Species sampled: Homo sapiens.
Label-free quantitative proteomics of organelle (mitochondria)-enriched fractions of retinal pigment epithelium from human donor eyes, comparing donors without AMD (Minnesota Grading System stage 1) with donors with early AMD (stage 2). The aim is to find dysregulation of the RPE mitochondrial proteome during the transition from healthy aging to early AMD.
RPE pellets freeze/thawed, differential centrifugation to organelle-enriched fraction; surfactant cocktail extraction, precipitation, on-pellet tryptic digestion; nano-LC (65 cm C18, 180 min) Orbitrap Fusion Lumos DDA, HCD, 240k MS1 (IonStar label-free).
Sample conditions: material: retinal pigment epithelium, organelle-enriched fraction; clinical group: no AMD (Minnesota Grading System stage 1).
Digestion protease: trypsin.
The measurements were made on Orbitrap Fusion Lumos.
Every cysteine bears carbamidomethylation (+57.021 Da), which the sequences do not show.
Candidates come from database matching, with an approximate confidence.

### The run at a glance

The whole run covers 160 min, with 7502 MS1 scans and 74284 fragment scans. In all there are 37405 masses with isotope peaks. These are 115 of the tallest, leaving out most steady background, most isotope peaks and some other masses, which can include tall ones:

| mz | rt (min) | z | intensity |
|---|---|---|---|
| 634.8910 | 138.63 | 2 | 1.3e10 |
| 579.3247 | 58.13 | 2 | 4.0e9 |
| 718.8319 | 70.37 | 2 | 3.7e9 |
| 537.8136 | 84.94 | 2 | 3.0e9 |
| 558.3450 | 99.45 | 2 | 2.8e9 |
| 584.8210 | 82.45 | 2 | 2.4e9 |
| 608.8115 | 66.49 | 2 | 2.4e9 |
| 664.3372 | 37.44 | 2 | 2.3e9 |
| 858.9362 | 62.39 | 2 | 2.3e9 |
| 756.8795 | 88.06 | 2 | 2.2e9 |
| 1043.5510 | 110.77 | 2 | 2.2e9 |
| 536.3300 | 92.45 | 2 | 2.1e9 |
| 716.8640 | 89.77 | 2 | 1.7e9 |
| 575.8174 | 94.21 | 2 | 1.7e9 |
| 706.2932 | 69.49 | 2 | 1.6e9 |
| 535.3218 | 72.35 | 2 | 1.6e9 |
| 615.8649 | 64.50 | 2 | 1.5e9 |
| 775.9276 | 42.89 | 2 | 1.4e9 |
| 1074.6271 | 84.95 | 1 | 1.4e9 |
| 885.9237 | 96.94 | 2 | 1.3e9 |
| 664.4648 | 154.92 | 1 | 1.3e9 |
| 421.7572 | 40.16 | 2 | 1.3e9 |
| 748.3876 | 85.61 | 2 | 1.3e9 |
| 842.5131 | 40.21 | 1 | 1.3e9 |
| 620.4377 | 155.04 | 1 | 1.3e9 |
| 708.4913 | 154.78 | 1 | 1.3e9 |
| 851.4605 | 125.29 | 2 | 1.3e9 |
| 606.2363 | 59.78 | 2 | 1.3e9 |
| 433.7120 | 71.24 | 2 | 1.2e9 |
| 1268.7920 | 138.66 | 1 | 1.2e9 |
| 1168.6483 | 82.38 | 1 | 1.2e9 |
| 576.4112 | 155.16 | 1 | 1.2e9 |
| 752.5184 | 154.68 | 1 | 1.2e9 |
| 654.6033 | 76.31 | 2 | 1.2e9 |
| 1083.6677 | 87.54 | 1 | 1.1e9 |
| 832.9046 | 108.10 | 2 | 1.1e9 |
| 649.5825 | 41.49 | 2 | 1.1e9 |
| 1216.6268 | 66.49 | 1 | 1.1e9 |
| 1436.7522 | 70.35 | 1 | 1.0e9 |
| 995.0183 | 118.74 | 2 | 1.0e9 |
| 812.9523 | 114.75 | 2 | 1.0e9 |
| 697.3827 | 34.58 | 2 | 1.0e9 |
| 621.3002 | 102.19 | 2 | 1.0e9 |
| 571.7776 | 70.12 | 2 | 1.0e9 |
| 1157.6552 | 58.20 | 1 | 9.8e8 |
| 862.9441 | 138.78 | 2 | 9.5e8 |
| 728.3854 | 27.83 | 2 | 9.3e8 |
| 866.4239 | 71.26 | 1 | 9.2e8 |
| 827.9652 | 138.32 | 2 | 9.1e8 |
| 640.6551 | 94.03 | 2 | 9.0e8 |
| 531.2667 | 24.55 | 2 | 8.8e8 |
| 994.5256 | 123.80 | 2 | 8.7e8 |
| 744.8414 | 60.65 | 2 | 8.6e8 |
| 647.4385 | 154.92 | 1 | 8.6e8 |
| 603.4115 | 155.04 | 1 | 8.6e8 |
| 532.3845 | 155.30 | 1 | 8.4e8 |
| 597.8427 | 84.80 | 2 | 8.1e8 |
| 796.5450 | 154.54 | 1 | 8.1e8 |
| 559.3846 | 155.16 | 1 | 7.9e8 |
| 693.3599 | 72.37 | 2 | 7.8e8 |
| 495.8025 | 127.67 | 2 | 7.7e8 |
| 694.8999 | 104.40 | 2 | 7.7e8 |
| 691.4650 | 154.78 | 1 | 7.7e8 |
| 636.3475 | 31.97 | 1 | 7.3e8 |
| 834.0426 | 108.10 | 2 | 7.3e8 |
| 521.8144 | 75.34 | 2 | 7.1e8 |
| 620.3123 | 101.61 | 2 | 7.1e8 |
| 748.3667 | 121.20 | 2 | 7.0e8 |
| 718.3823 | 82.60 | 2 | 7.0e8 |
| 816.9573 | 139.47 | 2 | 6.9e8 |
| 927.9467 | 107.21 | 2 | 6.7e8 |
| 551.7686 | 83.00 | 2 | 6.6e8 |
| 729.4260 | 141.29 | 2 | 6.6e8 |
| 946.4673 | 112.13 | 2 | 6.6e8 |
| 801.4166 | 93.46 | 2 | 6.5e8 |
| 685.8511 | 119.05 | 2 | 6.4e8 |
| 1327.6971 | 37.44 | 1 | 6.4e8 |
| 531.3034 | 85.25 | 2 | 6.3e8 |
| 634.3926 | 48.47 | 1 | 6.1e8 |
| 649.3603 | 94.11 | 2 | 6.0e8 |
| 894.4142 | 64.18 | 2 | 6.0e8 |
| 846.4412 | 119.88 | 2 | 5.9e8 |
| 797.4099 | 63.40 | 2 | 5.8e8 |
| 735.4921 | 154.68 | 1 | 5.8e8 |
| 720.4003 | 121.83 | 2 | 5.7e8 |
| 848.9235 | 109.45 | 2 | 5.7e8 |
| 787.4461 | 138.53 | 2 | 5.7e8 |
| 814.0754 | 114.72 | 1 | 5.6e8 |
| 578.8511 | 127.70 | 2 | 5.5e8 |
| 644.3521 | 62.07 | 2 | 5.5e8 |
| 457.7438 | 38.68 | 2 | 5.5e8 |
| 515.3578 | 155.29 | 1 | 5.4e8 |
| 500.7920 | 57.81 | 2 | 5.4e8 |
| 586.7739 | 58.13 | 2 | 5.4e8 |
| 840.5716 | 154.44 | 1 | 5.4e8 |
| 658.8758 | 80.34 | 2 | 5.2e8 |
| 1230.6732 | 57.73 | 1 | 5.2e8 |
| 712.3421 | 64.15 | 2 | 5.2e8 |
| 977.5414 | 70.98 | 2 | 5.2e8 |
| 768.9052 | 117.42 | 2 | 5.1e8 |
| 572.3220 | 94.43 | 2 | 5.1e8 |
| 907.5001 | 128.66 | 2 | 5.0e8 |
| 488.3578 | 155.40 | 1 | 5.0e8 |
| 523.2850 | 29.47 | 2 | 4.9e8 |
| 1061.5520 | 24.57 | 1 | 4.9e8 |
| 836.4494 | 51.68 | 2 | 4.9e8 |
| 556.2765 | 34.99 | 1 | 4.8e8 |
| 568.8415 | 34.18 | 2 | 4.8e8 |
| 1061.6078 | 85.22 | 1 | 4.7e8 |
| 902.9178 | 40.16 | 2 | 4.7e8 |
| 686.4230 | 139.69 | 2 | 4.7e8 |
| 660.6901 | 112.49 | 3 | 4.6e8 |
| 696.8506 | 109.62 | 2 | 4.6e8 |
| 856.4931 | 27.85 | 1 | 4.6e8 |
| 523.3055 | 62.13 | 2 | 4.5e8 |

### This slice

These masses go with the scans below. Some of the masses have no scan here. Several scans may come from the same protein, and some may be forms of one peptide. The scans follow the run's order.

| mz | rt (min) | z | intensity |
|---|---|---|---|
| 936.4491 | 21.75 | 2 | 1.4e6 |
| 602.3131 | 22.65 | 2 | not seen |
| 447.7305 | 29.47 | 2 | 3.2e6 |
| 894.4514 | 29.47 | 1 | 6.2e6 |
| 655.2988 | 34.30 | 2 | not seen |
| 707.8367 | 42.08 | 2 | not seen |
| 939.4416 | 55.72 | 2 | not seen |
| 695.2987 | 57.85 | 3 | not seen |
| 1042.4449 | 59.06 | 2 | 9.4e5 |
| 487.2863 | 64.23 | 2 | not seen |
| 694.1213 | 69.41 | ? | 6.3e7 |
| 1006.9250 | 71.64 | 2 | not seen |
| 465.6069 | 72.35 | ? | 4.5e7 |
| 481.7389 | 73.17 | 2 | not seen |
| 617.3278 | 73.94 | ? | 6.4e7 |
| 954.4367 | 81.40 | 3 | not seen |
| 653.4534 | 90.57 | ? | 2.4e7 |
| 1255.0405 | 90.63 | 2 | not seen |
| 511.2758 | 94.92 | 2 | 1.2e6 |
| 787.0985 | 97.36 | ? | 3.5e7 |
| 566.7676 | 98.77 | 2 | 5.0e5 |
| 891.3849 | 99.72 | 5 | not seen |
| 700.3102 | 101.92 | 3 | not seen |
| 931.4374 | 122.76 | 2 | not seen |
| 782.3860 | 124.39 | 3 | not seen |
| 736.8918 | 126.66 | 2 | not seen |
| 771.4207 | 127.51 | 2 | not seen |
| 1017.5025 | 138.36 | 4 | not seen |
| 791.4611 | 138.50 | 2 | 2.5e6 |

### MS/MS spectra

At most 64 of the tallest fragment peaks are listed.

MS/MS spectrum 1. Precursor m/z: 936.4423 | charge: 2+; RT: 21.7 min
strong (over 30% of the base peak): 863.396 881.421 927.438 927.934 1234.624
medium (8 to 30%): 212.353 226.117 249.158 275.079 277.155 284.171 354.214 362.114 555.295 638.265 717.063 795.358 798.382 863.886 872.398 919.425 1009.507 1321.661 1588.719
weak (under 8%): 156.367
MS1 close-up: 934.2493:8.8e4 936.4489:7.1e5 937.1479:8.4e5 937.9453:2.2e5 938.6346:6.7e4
Annotation:
  284.171 y_2
  555.295 y_4
  881.421 y_7
  1009.507 y_8
  1234.624 y_10
  1321.661 y_11
  798.382 y_13 2+
  277.155 b_2
  638.265 b_5
  1588.719 b_13
  863.396 b_14 2+
  249.158 a_2
  927.438 p-H2O 2+
  927.934 p-NH3 2+
  226.117 int. PQ
  275.079 int. CN
  354.214 int. PQK
  362.114 int. CNS
Leading candidate: YLCNSPQKPNDRDHK (confident)

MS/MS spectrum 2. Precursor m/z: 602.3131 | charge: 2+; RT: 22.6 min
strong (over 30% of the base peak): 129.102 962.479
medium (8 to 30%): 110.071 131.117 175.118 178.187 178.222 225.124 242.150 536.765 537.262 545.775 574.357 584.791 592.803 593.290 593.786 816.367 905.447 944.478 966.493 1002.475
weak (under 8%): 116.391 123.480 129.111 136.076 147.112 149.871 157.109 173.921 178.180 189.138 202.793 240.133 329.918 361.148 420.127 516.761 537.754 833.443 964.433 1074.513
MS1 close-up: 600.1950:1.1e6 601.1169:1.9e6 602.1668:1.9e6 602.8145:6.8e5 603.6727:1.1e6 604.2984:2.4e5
Annotation:
  147.112 y_1
  574.357 y_5
  905.447 y_8
  962.479 y_9
  545.775 y_10 2+
  242.150 b_2
  129.102 y_1-H2O
  944.478 y_9-H2O
  536.765 y_10-H2O 2+
  537.262 y_10-NH3 2+
  225.124 b_2-NH3
Leading candidate: LQGSEDGLKEK (confident)

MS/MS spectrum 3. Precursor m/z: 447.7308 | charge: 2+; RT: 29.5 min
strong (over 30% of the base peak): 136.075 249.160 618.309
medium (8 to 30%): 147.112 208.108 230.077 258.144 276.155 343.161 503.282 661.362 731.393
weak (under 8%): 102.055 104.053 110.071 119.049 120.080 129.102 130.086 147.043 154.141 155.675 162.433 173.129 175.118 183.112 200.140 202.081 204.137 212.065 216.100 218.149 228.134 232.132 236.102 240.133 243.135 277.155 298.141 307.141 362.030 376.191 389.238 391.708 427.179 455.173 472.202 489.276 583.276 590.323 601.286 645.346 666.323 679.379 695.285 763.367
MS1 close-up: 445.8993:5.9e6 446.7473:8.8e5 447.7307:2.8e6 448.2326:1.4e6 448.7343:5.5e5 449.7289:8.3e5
Annotation:
  147.112 y_1
  276.155 y_2
  389.238 y_3
  503.282 y_4
  618.309 y_5
  731.393 y_6
  277.155 b_2
  129.102 y_1-H2O
  130.086 y_1-NH3
  258.144 y_2-H2O
  249.160 a_2
  200.140 int. NL-CO
  202.081 int. DN-CO
  228.134 int. NL
  230.077 int. DN
  243.135 int. LE
  343.161 int. IDN
  472.202 int. DNLE
  102.055 imm(E)
  136.075 imm(Y)
Leading candidate: YIDNLEK (confident)

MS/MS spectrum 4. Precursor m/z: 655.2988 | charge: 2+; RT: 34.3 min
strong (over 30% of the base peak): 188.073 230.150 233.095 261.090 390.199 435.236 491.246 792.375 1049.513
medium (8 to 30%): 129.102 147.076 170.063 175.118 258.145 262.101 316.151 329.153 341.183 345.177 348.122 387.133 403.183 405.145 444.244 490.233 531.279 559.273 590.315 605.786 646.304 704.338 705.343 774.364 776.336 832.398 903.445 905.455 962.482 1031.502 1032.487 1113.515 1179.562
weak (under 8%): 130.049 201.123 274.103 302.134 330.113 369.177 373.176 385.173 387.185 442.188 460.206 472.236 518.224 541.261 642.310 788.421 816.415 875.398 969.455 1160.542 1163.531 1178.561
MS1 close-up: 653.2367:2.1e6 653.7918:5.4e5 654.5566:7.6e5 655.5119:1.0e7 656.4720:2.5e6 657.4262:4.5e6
Annotation:
  147.076 y_1
  262.101 y_2
  390.199 y_3
  491.246 y_4
  590.315 y_5
  705.343 y_6
  792.375 y_7
  905.455 y_8
  962.482 y_9
  1049.513 y_10
  1178.561 y_11
  261.090 b_2
  348.122 b_3
  405.145 b_4
  518.224 b_5
  1163.531 b_11
  130.049 y_1-NH3
  373.176 y_3-NH3
  774.364 y_7-H2O
  1031.502 y_10-H2O
  1032.487 y_10-NH3
  1160.542 y_11-H2O
  330.113 b_3-H2O
  387.133 b_4-H2O
  233.095 a_2
  490.233 a_5
  646.304 p-H2O 2+
  201.123 int. LS
  230.150 int. TK
  258.145 int. SGL
  274.103 int. ESG
  302.134 int. SDV
  316.151 int. LSD
  345.177 int. TKD
  387.185 int. ESGL
  403.183 int. SDVT
  444.244 int. DVTK
  1179.562 y_11 iso1
Leading candidate: MESGLSDVTKDQ (confident)

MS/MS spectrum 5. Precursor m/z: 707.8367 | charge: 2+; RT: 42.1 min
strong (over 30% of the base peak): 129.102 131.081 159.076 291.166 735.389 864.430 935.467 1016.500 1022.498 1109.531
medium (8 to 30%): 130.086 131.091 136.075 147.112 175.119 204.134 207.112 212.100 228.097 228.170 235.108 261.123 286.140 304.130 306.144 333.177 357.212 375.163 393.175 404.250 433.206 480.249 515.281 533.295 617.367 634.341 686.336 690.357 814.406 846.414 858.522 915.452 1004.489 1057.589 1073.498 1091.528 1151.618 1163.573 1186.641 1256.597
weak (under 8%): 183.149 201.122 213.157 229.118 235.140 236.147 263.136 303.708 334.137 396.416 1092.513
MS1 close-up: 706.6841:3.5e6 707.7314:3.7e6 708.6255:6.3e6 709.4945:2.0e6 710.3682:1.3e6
Annotation:
  147.112 y_1
  204.134 y_2
  291.166 y_3
  404.250 y_4
  533.295 y_5
  634.341 y_6
  735.389 y_7
  864.430 y_8
  935.467 y_9
  1022.498 y_10
  1109.531 y_11
  1256.597 y_12
  159.076 b_2
  306.144 b_3
  393.175 b_4
  129.102 y_1-H2O
  130.086 y_1-NH3
  515.281 y_5-H2O
  846.414 y_8-H2O
  1004.489 y_10-H2O
  1091.528 y_11-H2O
  1092.513 y_11-NH3
  375.163 b_4-H2O
  131.081 a_2
  201.122 int. LS
  207.112 int. FS-CO
  235.108 int. FS
Leading candidate: SAFSSAETTELSGK (confident)
Likely interfering peptide: ADVLTTGAGNPVGDK (2+), giving b_3 286.140, y_9 814.406, y_10 915.452, y_11 1016.500

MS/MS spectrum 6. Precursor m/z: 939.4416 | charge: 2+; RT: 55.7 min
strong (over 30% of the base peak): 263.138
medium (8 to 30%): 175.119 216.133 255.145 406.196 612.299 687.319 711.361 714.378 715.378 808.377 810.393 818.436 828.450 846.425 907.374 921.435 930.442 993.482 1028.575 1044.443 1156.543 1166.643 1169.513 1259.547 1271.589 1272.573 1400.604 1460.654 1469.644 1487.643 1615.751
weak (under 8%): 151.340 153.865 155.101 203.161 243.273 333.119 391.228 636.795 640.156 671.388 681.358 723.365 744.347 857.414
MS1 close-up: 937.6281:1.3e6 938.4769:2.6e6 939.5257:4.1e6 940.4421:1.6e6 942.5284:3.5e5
Annotation:
  263.138 y_2
  391.228 y_3
  1169.513 y_9
  846.425 b_8
  993.482 b_9
  1156.543 b_10
  1271.589 b_11
  1400.604 b_12
  1487.643 b_13
  1615.751 b_14
  808.377 b_14 2+
  1469.644 b_13-H2O
  216.133 a_3
  930.442 p-H2O 2+
Leading candidate: GVSLTNHHFYDESKPF (confident)

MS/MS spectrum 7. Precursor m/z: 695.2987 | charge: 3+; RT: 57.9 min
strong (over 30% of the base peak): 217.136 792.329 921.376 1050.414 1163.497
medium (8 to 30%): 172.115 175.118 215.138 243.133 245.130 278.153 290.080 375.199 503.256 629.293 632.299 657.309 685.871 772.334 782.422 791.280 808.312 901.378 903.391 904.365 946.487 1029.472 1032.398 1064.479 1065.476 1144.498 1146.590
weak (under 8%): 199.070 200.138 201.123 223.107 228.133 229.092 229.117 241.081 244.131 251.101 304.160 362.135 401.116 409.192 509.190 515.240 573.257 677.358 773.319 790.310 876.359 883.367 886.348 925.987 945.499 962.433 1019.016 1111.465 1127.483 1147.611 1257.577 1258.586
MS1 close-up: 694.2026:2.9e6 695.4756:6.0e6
Annotation:
  175.118 y_1
  304.160 y_2
  375.199 y_3
  503.256 y_4
  632.299 y_5
  792.329 y_6
  921.376 y_7
  1050.414 y_8
  1163.497 y_9
  251.101 b_2
  509.190 b_4
  808.312 b_7
  1032.398 y_8-H2O
  573.257 y_9-H2O 2+
  1258.586 y_10-H2O
  362.135 b_3-H2O
  790.310 b_7-H2O
  791.280 b_7-NH3
  903.391 b_8-H2O
  904.365 b_8-NH3
  223.107 a_2
  200.138 int. NL-CO
  215.138 int. IE-CO
  228.133 int. NL
  229.092 int. NN
  243.133 int. IE
  290.080 int. EC
Leading candidate: YSEEANNLIEECEQAER (confident)
Likely interfering peptide: MLDKEDFTMMK (2+), giving b_2 245.130, y_2 278.153, y_3 409.192, y_5 657.309, y_6 772.334, y_7 901.378, y_8 1029.472, y_9 1144.498, y_10 1257.577

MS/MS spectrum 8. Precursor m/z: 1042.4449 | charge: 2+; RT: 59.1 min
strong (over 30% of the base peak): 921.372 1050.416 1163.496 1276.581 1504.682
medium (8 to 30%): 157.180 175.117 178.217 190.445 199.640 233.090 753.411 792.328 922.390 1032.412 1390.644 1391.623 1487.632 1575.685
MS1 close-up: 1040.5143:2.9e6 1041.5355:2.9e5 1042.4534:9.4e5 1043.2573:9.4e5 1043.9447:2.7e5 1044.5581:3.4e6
The same neutral mass as scan 7, in a different charge state. The peaks in common include scan 7's y_1, y_6, y_7, y_8 and y_9.
Annotation:
  175.117 y_1
  792.328 y_6
  921.372 y_7
  1050.416 y_8
  1163.496 y_9
  1276.581 y_10
  1390.644 y_11
  1504.682 y_12
  1575.685 y_13
  1032.412 y_8-H2O
  1487.632 y_12-NH3
  233.090 b_2-H2O
Leading candidate: YSEEANNLIEECEQAER (confident)

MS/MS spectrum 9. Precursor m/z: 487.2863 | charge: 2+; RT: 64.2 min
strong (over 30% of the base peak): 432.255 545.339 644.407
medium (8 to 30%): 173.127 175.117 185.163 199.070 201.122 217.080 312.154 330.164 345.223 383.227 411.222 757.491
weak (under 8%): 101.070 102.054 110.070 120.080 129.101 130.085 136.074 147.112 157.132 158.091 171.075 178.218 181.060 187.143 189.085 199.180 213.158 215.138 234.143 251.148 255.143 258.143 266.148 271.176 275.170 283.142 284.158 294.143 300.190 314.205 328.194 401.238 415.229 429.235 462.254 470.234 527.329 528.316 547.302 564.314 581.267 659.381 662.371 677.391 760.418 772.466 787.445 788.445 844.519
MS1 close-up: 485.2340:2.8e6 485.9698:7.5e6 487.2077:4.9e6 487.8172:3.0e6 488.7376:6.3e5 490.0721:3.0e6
Annotation:
  175.117 y_1
  345.223 y_3
  432.255 y_4
  545.339 y_5
  644.407 y_6
  757.491 y_7
  844.519 y_8
  217.080 b_2
  330.164 b_3
  429.235 b_4
  158.091 y_1-NH3
  271.176 y_2-NH3
  328.194 y_3-NH3
  415.229 y_4-NH3
  527.329 y_5-H2O
  528.316 y_5-NH3
  199.070 b_2-H2O
  312.154 b_3-H2O
  411.222 b_4-H2O
  102.054 a_1
  189.085 a_2
  401.238 a_4
  173.127 int. SL-CO
  185.163 int. LV-CO
  201.122 int. SL
  213.158 int. LV
  258.143 int. ISG
  300.190 int. SLV
Leading candidate: ESLVISGLR (confident)

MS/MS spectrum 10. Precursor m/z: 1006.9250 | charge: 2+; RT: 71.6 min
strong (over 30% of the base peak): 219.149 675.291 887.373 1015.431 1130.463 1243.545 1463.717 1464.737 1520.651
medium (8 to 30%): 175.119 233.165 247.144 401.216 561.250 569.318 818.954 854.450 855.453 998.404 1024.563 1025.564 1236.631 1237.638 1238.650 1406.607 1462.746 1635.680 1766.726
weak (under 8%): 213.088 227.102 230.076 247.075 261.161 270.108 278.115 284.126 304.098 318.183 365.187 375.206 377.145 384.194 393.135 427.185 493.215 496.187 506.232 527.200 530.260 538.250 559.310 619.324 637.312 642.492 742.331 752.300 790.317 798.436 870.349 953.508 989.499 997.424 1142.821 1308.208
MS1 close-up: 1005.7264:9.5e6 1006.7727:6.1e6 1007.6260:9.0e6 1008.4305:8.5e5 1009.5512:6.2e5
Annotation:
  175.119 y_1
  401.216 y_3
  561.250 y_4
  675.291 y_5
  790.317 y_6
  887.373 y_7
  1015.431 y_8
  1130.463 y_9
  1243.545 y_10
  1406.607 y_11
  1520.651 y_13
  1635.680 y_14
  1766.726 y_15
  247.144 b_2
  493.215 b_4
  384.194 y_3-NH3
  870.349 y_7-NH3
  997.424 y_8-H2O
  219.149 a_2
  213.088 int. PD
  227.102 int. PE
  247.075 int. MD
  278.115 int. GGY
  304.098 int. MDG
Leading candidate: FVMDGGYLDQPDNCPER (confident)
Likely interfering peptide: FLGTEPEPDAVGLDSGHIR (2+), giving b_2 261.161, b_3 318.183, y_5 569.318, y_8 854.450, y_10 1024.563

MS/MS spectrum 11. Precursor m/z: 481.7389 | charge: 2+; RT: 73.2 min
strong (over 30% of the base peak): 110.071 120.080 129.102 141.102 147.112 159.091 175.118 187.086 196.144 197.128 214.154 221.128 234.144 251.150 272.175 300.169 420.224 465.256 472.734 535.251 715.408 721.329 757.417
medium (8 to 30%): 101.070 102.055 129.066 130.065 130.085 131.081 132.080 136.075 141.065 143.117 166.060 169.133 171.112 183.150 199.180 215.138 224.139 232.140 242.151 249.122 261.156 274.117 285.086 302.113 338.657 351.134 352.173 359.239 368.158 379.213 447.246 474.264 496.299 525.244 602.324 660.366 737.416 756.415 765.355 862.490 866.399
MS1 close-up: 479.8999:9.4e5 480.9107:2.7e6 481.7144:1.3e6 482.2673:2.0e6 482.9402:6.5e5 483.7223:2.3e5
Annotation:
  147.112 y_1
  234.144 y_2
  420.224 y_3
  535.251 y_4
  721.329 y_5
  242.151 b_2
  129.102 y_1-H2O
  130.085 y_1-NH3
  224.139 b_2-H2O
  525.244 b_4-H2O
  101.070 a_1
  214.154 a_2
  472.734 p-H2O 2+
  159.091 imm(W)
Leading candidate: QLWDWSK (confident)
Likely interfering peptide: TFLQDLAR (2+), giving y_1 175.118, b_2 249.122, y_3 359.239, y_4 474.264, y_5 602.324, y_6 715.408

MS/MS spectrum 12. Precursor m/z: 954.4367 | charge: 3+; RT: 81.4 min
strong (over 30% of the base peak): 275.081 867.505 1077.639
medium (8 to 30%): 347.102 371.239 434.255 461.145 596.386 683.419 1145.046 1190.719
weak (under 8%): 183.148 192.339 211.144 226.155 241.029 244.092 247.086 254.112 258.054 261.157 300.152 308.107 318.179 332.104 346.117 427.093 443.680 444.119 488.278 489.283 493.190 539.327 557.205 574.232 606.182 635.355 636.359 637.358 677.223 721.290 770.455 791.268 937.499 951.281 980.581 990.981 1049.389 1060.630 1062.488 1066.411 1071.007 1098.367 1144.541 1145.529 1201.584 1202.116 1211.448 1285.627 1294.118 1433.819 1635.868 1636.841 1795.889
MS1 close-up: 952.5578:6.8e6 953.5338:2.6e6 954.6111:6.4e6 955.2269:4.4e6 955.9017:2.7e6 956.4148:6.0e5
Annotation:
  371.239 y_3
  596.386 y_5
  683.419 y_6
  770.455 y_7
  867.505 y_8
  434.255 y_8 2+
  980.581 y_9
  1077.639 y_10
  539.327 y_10 2+
  1190.719 y_11
  1433.819 y_13
  1635.868 y_15
  1795.889 y_16
  990.981 y_18 2+
  1071.007 y_19 2+
  1144.541 y_20 2+
  1294.118 y_23 2+
  275.081 b_2
  332.104 b_3
  461.145 b_4
  574.232 b_5
  721.290 b_6
  1066.411 b_9
  1062.488 y_19-NH3 2+
  258.054 b_2-NH3
  444.119 b_4-NH3
  557.205 b_5-NH3
  1049.389 b_9-NH3
  247.086 a_2
  183.148 int. LP-CO
  211.144 int. LP
  226.155 int. PK
  244.092 int. NE
  261.157 int. IF
  308.107 int. FC
  346.117 int. CNA
  347.102 int. CGE
  1145.046 y_20 2+ iso1
Leading candidate: NCGEIFCNACSDNELPLPSSPKPVR (confident)

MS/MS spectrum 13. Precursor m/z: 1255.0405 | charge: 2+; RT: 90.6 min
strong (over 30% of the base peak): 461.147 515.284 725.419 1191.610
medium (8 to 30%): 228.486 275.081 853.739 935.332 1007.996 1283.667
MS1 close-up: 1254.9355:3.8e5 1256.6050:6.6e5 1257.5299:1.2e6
Relative to scan 12, the neutral mass is about 352.22 Da lighter. Shared peaks include scan 12's b_2 and b_4. Shifted by that mass: that scan's y_8 to 515.284 (y_5 here), y_10 to 725.419 (y_7 here), y_15 to 1283.667 (y_12 here).
Annotation:
  515.284 y_5
  725.419 y_7
  1283.667 y_12
  275.081 b_2
  461.147 b_4
Leading candidate: NCGEIFCNACSDNELPLPSSPK (tentative)

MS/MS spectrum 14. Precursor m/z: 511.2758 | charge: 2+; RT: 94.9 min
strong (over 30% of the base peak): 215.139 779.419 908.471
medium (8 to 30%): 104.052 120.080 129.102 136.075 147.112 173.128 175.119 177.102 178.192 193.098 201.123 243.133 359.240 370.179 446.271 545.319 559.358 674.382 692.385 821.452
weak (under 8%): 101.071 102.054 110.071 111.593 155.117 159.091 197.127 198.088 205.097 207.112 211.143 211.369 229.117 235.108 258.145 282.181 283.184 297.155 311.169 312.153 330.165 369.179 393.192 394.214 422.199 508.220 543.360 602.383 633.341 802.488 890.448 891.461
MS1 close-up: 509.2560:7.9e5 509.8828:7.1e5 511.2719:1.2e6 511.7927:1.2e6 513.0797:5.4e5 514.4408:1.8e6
Annotation:
  175.119 y_1
  359.240 y_3
  545.319 y_4
  692.385 y_5
  779.419 y_6
  243.133 b_2
  330.165 b_3
  890.448 y_7-H2O
  312.153 b_3-H2O
  215.139 a_2
  207.112 int. SF-CO
  235.108 int. SF
  102.054 imm(E)
  120.080 imm(F)
  159.091 imm(W)
Leading candidate: LESFWALR (confident)

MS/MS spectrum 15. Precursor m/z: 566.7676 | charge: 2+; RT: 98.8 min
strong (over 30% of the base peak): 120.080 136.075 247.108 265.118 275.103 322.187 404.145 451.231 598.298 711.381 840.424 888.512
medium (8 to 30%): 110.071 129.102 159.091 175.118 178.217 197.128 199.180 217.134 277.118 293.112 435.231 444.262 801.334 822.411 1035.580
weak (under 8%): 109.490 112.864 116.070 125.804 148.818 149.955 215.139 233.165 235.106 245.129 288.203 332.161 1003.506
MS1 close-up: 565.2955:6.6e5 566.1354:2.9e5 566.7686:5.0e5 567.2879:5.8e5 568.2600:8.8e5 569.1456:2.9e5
Annotation:
  175.118 y_1
  322.187 y_2
  451.231 y_3
  598.298 y_4
  711.381 y_5
  840.424 y_6
  293.112 b_2
  822.411 y_6-H2O
  275.103 b_2-H2O
  404.145 b_3-H2O
  265.118 a_2
  277.118 int. FE
  120.080 imm(F)
  136.075 imm(Y)
Leading candidate: EYELFEFR (confident)

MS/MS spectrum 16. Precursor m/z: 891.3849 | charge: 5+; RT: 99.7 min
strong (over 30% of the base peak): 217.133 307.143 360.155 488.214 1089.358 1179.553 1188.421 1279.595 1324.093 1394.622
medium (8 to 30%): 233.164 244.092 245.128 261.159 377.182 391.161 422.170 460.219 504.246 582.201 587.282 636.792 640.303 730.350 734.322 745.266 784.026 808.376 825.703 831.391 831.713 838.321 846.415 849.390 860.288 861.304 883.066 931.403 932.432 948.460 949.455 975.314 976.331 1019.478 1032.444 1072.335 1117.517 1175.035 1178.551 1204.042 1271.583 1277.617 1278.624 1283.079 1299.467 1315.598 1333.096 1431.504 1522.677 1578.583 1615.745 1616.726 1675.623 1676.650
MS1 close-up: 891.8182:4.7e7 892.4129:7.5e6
Compared with scan 6, this peptide measures about 2575.02 Da heavier. Recurring here: that scan's b_8, b_11, b_14 and b_14 2+.
Annotation:
  307.143 y_2
  422.170 y_3
  582.201 y_4
  745.266 y_5
  860.288 y_6
  975.314 y_7
  1089.358 y_8
  1188.421 y_9
  1431.504 y_11
  1578.583 y_12
  1675.623 y_13
  838.321 y_13 2+
  846.415 b_8
  1271.583 b_11
  1615.745 b_14
  808.376 b_14 2+
  1117.517 b_19 2+
  1175.035 b_20 2+
  831.713 b_22 3+
  1333.096 b_24 2+
  1072.335 y_8-NH3
  1299.467 y_10-NH3
  1324.093 b_24-H2O 2+
  360.155 int. PFD
  391.161 int. FDQ
  488.214 int. PFDQ
  587.282 int. PFDQV
Leading candidate: GVSLTNHHFYDESKPFTCLDGSATIPFDQVNDDYCDCK (fairly confident)

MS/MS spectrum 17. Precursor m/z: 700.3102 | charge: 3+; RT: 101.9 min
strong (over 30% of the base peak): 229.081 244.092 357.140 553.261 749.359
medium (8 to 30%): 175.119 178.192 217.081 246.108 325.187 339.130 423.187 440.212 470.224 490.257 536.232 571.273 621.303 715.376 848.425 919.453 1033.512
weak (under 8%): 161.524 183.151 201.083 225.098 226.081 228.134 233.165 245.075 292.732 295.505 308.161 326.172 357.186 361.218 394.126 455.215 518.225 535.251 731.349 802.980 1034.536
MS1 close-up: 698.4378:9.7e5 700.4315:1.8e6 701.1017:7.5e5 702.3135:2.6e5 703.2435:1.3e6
Annotation:
  175.119 y_1
  361.218 y_3
  490.257 y_4
  621.303 y_5
  749.359 y_6
  848.425 y_7
  919.453 y_8
  1033.512 y_9
  245.075 b_2
  731.349 y_6-H2O
  217.081 a_2
  394.126 int. YDD
Leading candidate: DEYDDLSDLNAVQMESVR (confident)

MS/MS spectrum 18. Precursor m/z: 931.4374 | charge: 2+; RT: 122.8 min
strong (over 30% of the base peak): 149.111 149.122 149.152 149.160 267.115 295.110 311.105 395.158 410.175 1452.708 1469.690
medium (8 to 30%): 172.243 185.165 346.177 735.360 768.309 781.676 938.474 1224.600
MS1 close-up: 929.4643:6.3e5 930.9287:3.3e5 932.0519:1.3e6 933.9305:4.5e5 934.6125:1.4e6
Annotation:
  1224.600 y_11
  1452.708 y_13
  311.105 b_2
  410.175 b_3
  346.177 b_3-CH4SO
Leading candidate: M[Oxidation]YVPMTEDIYNAISAK (tentative)

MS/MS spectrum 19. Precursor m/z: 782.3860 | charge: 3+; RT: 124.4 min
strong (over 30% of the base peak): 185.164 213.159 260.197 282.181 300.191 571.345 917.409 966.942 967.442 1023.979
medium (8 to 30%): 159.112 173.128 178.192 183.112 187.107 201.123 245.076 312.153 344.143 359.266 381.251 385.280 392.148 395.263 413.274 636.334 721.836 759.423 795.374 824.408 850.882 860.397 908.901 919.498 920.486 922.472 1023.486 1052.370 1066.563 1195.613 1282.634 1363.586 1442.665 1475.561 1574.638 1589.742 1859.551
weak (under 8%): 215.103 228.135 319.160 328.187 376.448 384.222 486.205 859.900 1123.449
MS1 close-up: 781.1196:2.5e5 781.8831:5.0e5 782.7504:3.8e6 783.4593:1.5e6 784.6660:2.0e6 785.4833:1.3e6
Annotation:
  260.197 y_2
  359.266 y_3
  571.345 y_5
  919.498 y_8
  1066.563 y_9
  1195.613 y_10
  1282.634 y_11
  1442.665 y_12
  721.836 y_12 2+
  1589.742 y_13
  795.374 y_13 2+
  859.900 y_14 2+
  917.409 y_15 2+
  966.942 y_16 2+
  1023.486 y_17 2+
  201.123 b_2
  300.191 b_3
  413.274 b_4
  850.882 y_14-H2O 2+
  908.901 y_15-NH3 2+
  183.112 b_2-H2O
  282.181 b_3-H2O
  395.263 b_4-H2O
  173.128 a_2
  385.280 a_4
  159.112 int. SV-CO
  185.164 int. VL-CO
  187.107 int. SV
  213.159 int. VL
  215.103 int. VD
  245.076 int. DE
  312.153 int. PDV
  328.187 int. LVD
  344.143 int. VDE
  392.148 int. DEF
  636.334 int. PNPDVL
  967.442 y_16 2+ iso1
  1023.979 y_17 2+ iso1
Leading candidate: LSVLVDEFCSEFHPNPDVLK (confident)

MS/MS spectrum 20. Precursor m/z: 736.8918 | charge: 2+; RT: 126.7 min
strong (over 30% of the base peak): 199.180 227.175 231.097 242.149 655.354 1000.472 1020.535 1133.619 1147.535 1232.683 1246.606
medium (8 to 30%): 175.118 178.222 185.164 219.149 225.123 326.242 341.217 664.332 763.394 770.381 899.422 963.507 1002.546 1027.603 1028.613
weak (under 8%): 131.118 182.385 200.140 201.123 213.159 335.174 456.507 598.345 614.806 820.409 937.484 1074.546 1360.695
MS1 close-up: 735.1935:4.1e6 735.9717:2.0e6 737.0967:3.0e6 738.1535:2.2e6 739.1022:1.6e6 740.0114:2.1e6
Annotation:
  175.118 y_1
  655.354 y_5
  770.381 y_6
  899.422 y_7
  1000.472 y_8
  1147.535 y_9
  1246.606 y_10
  227.175 b_2
  326.242 b_3
  614.806 y_10-H2O 2+
  199.180 a_2
  185.164 int. LV-CO
  213.159 int. LV
  231.097 int. TE
Leading candidate: ILVFTEDGYFLR (confident)
Likely interfering peptide: IQVLGSLVSLEMGK (2+), giving b_2 242.149, y_3 335.174, b_3 341.217, y_6 664.332, y_7 763.394, y_10 1020.535, y_11 1133.619, y_12 1232.683

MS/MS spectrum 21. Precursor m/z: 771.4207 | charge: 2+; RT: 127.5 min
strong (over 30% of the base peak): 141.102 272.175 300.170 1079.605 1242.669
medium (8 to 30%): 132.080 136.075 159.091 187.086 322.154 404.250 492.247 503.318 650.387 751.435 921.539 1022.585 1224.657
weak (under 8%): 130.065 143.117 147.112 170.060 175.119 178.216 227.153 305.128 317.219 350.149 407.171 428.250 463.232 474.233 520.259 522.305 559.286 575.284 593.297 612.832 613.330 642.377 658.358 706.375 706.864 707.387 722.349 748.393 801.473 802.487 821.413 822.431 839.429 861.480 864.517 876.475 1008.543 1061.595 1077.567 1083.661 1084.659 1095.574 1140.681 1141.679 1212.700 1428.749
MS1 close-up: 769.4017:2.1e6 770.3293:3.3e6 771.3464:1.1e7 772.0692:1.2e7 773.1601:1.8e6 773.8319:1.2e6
Annotation:
  147.112 y_1
  317.219 y_3
  404.250 y_4
  503.318 y_5
  650.387 y_6
  751.435 y_7
  864.517 y_8
  921.539 y_9
  1022.585 y_10
  1079.605 y_11
  1242.669 y_12
  1428.749 y_13
  300.170 b_2
  463.232 b_3
  520.259 b_4
  1061.595 y_11-H2O
  1224.657 y_12-H2O
  612.832 y_12-H2O 2+
  613.330 y_12-NH3 2+
  272.175 a_2
  322.154 int. WY-CO
  350.149 int. WY
  407.171 int. WYG
  136.075 imm(Y)
  159.091 imm(W)
Leading candidate: IWYGTGLTFVSGLK (confident)

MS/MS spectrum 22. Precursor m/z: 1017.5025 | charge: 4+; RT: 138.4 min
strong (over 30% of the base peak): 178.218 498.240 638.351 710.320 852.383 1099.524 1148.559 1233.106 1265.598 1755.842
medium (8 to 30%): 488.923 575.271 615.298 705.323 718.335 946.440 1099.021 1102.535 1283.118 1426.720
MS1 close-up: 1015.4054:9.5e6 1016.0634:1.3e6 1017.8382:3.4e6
Annotation:
  498.240 y_4
  710.320 y_6
  946.440 y_8
  1102.535 y_10
  1265.598 y_11
  1233.106 y_22 2+
Leading candidate: WKGENVATTEVADTVGLVDFVQEVNVYGVHVPDHEGR with an M+1 precursor (tentative)

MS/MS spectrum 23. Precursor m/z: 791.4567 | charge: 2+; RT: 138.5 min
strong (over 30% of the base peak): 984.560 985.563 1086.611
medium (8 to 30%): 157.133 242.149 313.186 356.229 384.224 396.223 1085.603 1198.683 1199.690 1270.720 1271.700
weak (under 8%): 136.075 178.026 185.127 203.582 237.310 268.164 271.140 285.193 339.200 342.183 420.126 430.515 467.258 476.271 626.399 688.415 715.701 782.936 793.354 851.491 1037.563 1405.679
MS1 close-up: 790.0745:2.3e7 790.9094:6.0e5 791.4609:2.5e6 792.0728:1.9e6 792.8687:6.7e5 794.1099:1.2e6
Annotation:
  626.399 y_6
  984.560 y_9
  1085.603 y_10
  1198.683 y_11
  185.127 b_2
  242.149 b_3
  313.186 b_4
  384.224 b_5
  157.133 a_2
  285.193 a_4
  356.229 a_5
  782.936 p-NH3 2+
  339.200 int. PLAG
  396.223 int. NPLA
Leading candidate: ALGAALTPFNPLAGLR (fairly confident)

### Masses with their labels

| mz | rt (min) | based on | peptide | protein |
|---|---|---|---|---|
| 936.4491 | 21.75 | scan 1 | YLCNSPQKPNDRDHK | SLC27A2 |
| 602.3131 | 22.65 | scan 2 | LQGSEDGLKEK | RUFY2 |
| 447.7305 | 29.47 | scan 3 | YIDNLEK | ITGA6 |
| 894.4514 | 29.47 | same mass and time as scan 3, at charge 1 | YIDNLEK | ITGA6 |
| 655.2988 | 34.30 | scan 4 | MESGLSDVTKDQ | THEM6 |
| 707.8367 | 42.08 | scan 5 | SAFSSAETTELSGK | DHRS1 |
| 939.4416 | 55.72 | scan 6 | GVSLTNHHFYDESKPF | PRKCSH |
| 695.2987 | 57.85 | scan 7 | YSEEANNLIEECEQAER | ERO1A |
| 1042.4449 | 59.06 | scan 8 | YSEEANNLIEECEQAER | ERO1A |
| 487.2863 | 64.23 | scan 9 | ESLVISGLR | INSR |
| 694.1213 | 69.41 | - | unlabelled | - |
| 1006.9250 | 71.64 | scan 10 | FVMDGGYLDQPDNCPER | INSR |
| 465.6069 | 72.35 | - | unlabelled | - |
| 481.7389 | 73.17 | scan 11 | QLWDWSK | INSR |
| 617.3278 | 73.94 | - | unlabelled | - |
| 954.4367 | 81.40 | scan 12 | NCGEIFCNACSDNELPLPSSPKPVR | RUFY2 |
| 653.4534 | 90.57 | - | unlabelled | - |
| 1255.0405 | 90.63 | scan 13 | NCGEIFCNACSDNELPLPSSPK (uncertain) | RUFY2, if the peptide is right |
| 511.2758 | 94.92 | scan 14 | LESFWALR | STK11IP |
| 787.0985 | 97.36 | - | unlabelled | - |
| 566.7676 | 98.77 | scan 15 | EYELFEFR | VPS45 |
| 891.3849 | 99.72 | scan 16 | GVSLTNHHFYDESKPFTCLDGSATIPFDQVNDDYCDCK | PRKCSH |
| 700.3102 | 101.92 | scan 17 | DEYDDLSDLNAVQMESVR | PGRMC2 |
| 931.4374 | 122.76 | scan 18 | M[Oxidation]YVPMTEDIYNAISAK (uncertain) | SLC27A2, if the peptide is right |
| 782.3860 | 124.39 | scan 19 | LSVLVDEFCSEFHPNPDVLK | MFN1 |
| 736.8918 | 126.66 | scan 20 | ILVFTEDGYFLR | NHLRC3 |
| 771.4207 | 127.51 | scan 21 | IWYGTGLTFVSGLK | SLC27A2 |
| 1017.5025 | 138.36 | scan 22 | WKGENVATTEVADTVGLVDFVQEVNVYGVHVPDHEGR with an M+1 precursor (uncertain) | SLC27A2, if the peptide is right |
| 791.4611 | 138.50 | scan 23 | ALGAALTPFNPLAGLR | ABHD5 |

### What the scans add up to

- Scans 1 and 21: 2 peptides of Long-chain fatty acid transport protein 2 (SLC27A2, O14975). These scans cover residues 242-255 and 318-332 of its 620 residues. Scans 18 and 22 may belong here too.
- Scans 2 and 12: 2 peptides of RUN and FYVE domain-containing protein 2 (RUFY2, Q8WXA3). These scans cover residues 368-378 and 564-588 of its 606 residues. Scan 13 may belong here too.
- Scans 6 and 16: 2 peptides of Glucosidase 2 subunit beta (PRKCSH, P14314). These scans cover residues 22-59 of its 528 residues.
- Scans 9, 10 and 11: 3 peptides of Insulin receptor (INSR, P06213). These scans cover residues 437-443, 805-813 and 1248-1264 of its 1382 residues.